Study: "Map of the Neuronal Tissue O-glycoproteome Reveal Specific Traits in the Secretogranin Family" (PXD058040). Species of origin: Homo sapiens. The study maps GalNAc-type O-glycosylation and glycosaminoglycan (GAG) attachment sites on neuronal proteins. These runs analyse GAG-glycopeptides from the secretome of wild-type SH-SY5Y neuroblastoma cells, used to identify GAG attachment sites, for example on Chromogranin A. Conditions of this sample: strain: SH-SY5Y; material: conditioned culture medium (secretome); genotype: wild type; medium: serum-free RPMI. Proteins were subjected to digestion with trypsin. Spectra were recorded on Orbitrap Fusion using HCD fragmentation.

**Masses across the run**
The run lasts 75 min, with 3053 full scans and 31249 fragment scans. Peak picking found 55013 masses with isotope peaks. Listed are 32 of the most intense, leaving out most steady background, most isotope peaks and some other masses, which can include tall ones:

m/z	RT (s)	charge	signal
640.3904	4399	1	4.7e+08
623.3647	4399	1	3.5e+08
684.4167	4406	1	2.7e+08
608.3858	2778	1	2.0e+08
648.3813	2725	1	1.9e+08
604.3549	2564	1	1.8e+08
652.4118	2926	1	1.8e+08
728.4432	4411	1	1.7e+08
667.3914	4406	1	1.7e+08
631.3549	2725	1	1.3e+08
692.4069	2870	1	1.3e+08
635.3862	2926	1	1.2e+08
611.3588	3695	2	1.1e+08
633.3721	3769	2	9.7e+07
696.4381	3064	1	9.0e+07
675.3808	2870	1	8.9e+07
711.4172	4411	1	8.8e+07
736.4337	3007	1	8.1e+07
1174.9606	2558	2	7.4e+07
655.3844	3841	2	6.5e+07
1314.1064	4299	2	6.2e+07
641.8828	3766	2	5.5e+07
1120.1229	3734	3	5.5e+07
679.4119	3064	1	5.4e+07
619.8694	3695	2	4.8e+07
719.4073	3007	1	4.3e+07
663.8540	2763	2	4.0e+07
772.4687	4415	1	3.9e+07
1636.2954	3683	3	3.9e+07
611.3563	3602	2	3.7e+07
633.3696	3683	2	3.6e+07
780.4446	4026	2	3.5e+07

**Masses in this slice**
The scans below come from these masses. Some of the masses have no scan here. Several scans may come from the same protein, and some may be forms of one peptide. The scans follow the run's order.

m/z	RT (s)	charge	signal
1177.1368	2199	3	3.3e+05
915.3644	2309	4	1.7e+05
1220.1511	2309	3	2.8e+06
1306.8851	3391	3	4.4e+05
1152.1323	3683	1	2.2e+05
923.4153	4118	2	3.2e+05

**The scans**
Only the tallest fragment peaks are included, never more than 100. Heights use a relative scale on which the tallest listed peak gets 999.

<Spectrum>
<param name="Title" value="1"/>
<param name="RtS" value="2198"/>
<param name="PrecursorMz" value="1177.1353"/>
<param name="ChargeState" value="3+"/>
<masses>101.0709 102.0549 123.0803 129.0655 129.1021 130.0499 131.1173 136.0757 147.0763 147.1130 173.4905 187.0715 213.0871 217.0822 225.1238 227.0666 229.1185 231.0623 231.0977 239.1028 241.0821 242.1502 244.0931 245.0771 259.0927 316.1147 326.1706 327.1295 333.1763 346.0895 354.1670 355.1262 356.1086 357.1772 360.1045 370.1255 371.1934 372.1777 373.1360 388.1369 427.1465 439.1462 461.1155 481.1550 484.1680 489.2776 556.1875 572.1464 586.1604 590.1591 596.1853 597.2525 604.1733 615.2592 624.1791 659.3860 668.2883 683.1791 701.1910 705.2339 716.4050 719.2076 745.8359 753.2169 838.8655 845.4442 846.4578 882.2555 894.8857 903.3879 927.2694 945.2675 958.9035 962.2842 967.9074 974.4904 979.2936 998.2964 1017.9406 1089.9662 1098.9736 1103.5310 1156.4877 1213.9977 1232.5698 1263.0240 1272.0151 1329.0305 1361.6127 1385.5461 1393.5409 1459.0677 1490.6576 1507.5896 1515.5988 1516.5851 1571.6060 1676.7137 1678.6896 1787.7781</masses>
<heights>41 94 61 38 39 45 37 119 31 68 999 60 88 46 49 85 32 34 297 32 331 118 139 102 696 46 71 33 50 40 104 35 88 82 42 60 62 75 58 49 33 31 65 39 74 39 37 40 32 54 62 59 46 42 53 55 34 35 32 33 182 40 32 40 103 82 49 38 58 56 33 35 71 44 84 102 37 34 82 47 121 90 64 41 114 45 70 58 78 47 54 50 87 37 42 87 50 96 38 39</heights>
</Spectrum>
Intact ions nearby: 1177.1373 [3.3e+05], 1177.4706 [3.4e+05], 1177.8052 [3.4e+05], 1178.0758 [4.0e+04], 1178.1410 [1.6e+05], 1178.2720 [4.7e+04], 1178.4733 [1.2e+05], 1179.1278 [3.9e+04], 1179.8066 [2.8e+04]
Proposed peptides: {"EIQDEEDDDDYVEEGEEEEEEEEGGLRGEK": "95%"}
Fragment annotation: Q immonium (101.0709) | a1 (102.0549) | y1-H2O (129.1021) | Y immonium (136.0757) | y1 (147.1130) | b2-H2O (225.1238) | int EGG (244.0931) | int EEG (316.1147) | y3 (333.1763) | int DDD (346.0895) | b3-NH3 (354.1670) | int QDE-H2O (355.1262) | int IQD (357.1772) | int EDD (360.1045) | int EEE-H2O (370.1255) | b3 (371.1934) | int QDE (373.1360) | int EEE (388.1369) | int DDDD (461.1155) | y4 (489.2776) | b5-H2O (597.2525) | b5 (615.2592) | y6 (659.3860) | y7 (716.4050) | y13^2 (745.8359) | y8 (845.4442) | y16-NH3^2 (894.8857) | y16^2 (903.3879) | y17-H2O^2 (958.9035) | y17^2 (967.9074) | y9 (974.4904) | y10 (1103.5310) | y11 (1232.5698) | y12 (1361.6127) | y24^2 (1393.5409) | y13 (1490.6576) | y27-NH3^2 (1571.6060) | y16-H2O (1787.7781)

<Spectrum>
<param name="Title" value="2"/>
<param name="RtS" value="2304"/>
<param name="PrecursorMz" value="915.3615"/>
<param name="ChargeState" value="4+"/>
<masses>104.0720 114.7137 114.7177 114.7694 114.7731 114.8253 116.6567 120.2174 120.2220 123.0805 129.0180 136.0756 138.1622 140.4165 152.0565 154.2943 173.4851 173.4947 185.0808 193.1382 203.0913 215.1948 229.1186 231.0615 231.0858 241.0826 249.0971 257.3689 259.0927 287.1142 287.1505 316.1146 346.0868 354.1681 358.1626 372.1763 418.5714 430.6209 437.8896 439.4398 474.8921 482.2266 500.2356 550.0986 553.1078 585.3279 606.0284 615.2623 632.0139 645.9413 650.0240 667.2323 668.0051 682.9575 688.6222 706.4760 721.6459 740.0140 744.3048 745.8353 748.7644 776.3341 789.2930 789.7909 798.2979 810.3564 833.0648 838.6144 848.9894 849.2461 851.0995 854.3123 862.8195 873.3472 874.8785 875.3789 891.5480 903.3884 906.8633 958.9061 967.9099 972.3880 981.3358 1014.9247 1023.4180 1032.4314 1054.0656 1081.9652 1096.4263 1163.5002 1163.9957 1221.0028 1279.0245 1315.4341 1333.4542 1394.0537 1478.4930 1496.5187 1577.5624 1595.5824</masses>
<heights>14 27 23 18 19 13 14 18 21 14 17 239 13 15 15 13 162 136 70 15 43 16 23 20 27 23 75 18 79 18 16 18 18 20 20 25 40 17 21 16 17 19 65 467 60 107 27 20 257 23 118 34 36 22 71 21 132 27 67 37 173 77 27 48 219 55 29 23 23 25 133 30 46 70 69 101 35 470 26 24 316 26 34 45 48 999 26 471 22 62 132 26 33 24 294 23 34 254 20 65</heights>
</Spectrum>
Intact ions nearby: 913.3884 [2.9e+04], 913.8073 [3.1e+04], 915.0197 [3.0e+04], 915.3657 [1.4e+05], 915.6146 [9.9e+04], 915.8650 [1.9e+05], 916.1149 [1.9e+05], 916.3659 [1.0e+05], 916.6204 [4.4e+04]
Relative to scan 1, the neutral mass is about 129.03 Da heavier. Recurring here: that scan's y13^2, y16^2 and y17^2. Shifted by that mass: scan 1's b3 to 500.2356 (b4 here), b5 to 744.3048 (b6 here).
Proposed peptides: {"EEIQDEEDDDDYVEEGEEEEEEEEGGLRGEK": "99%"}
Fragment annotation: Y immonium (136.0756) | int VE (229.1186) | int DD (231.0615) | b2-H2O (241.0826) | b2 (259.0927) | int EEG (316.1146) | int DDD (346.0868) | b3-H2O (354.1681) | int VEE (358.1626) | b3 (372.1763) | b4-H2O (482.2266) | b4 (500.2356) | b5 (615.2623) | y18^3 (688.6222) | y19^3 (721.6459) | b6 (744.3048) | y13^2 (745.8353) | y14^2 (810.3564) | b7 (873.3472) | y15^2 (874.8785) | y15^2 isotope (875.3789) | y16^2 (903.3884) | y17-H2O^2 (958.9061) | y17^2 (967.9099) | y25^3 (972.3880) | y18-H2O^2 (1023.4180) | y18^2 (1032.4314) | y19^2 (1081.9652) | y28^3 (1096.4263) | y20^2 (1163.5002) | y20^2 isotope (1163.9957) | y21^2 (1221.0028) | b11-H2O (1315.4341) | b11 (1333.4542) | b12 (1496.5187) | b13 (1595.5824)

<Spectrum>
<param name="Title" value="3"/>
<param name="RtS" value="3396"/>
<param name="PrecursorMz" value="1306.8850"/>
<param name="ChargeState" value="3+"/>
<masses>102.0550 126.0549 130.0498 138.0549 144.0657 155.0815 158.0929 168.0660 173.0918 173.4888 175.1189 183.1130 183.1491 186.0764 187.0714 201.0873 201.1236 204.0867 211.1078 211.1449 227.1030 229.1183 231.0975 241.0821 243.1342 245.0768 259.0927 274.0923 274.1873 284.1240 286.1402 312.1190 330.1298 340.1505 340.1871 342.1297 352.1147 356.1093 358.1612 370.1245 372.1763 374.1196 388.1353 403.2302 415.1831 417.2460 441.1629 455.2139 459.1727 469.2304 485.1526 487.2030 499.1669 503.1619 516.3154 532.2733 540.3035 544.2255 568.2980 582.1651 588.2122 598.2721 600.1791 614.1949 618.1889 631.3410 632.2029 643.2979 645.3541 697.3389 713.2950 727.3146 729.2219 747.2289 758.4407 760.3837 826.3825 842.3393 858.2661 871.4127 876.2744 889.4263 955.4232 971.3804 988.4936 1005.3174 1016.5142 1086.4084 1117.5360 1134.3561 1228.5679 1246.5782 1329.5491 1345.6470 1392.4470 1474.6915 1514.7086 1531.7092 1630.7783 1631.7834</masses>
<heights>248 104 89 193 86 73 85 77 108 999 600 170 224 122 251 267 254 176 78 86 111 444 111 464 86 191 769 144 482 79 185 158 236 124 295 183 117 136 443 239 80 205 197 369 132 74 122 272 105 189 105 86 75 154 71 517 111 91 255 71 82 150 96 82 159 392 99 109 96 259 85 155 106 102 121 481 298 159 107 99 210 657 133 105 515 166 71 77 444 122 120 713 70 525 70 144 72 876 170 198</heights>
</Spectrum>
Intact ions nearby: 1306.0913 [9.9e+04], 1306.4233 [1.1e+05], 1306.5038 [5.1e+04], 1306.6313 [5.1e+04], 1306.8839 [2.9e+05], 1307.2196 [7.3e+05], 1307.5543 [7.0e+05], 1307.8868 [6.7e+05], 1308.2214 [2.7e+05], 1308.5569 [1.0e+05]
Proposed peptides: {"IDEPIEEEEDEDEEEEAEEVGEVEEVEEVEEVR": "99%"}
Fragment annotation: E immonium (102.0550) | y1-NH3 (158.0929) | int EA-CO (173.0918) | y1 (175.1189) | int PI-CO (183.1491) | int GE (187.0714) | int EA (201.0873) | a2 (201.1236) | b2-H2O (211.1078) | int PI (211.1449) | int EP (227.1030) | b2 (229.1183) | int EE-CO (231.0975) | int EE-H2O (241.0821) | int IE (243.1342) | int DE (245.0768) | int EE (259.0927) | y2 (274.1873) | int EVG (286.1402) | int EEA-H2O (312.1190) | int EEA (330.1298) | b3-H2O (340.1505) | int EPI (340.1871) | int DEP (342.1297) | int EED-H2O (356.1093) | b3 (358.1612) | int EEE-H2O (370.1245) | int IEE (372.1763) | int EED (374.1196) | int EEE (388.1353) | y3 (403.2302) | int EEVG (415.1831) | b4 (455.2139) | int EEEA (459.1727) | int EPIE (469.2304) | int EVEE (487.2030) | int EEED (503.1619) | y4 (532.2733) | a5 (540.3035) | b5 (568.2980) | int PIEEE (598.2721) | y5 (631.3410) | b6 (697.3389) | int PIEEEE (727.3146) | y6 (760.3837) | b7 (826.3825) | y7-H2O (871.4127) | y7 (889.4263) | b8 (955.4232) | y8 (988.4936) | y9 (1117.5360) | y10-H2O (1228.5679) | y10 (1246.5782) | y11 (1345.6470) | y12 (1474.6915) | y13 (1531.7092) | y14 (1630.7783) | y14 isotope (1631.7834)

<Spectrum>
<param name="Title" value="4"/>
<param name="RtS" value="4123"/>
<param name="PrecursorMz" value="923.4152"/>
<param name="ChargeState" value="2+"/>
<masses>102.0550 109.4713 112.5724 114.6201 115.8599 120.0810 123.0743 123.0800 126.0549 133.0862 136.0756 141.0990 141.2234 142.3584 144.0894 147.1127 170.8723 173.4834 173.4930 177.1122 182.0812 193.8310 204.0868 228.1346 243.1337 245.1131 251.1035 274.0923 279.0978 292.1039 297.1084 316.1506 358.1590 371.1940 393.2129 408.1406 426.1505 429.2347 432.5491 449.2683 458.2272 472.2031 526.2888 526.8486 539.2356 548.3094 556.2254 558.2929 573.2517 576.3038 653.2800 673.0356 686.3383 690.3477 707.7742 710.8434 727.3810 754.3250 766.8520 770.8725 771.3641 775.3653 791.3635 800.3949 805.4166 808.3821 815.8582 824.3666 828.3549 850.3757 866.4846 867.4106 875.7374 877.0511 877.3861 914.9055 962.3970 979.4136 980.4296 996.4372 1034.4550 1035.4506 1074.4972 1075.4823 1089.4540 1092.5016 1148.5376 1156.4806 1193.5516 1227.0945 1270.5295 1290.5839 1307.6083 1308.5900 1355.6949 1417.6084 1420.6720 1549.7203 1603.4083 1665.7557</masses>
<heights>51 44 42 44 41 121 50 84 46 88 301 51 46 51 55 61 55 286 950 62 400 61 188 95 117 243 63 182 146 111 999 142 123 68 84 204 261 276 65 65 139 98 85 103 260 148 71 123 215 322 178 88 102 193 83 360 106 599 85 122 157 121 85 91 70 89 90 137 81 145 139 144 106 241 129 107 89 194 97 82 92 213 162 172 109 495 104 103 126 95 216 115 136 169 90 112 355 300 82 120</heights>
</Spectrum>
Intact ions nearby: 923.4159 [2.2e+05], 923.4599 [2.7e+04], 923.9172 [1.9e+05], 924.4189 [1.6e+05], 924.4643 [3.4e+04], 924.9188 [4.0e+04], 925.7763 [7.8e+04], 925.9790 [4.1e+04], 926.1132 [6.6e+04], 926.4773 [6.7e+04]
Proposed peptides: {"SLDLFNC(+57.02)EITNLEDY": "99%"}
Fragment annotation: E immonium (102.0550) | F immonium (120.0810) | Y immonium (136.0756) | y1 (182.0812) | int NL (228.1346) | int EI (243.1337) | y2-H2O (279.0978) | y2 (297.1084) | b3 (316.1506) | int LED (358.1590) | y3-H2O (408.1406) | y3 (426.1505) | b4 (429.2347) | int EITN (458.2272) | int NLED (472.2031) | y4 (539.2356) | a5 (548.3094) | b5-H2O (558.2929) | b5 (576.3038) | y5 (653.2800) | b6 (690.3477) | y6 (754.3250) | b7 (850.3757) | y7 (867.4106) | p-NH3^2 (914.9055) | b8-NH3 (962.3970) | b8 (979.4136) | b9-H2O (1074.4972) | b9-NH3 (1075.4823) | b9 (1092.5016) | y9 (1156.4806) | b10 (1193.5516) | y10 (1270.5295) | y11 (1417.6084) | b12 (1420.6720) | b13 (1549.7203)

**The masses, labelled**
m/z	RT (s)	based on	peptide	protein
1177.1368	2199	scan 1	EIQDEEDDDDYVEEGEEEEEEEEGGLRGEK	ANP32E
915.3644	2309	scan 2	EEIQDEEDDDDYVEEGEEEEEEEEGGLRGEK	ANP32E
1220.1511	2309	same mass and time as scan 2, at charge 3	EEIQDEEDDDDYVEEGEEEEEEEEGGLRGEK	ANP32E
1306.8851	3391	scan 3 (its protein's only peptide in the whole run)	IDEPIEEEEDEDEEEEAEEVGEVEEVEEVEEVR	ZNF326 (rests on one peptide)
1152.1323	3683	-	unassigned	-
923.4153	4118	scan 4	SLDLFNC(+57.02)EITNLEDY	ANP32E

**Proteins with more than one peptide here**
- Scans 1, 2 and 4: 3 peptides of Acidic leucine-rich nuclear phosphoprotein 32 family member E (ANP32E, Q9BTT0). These scans cover residues 117-131 and 224-254 of its 268 residues.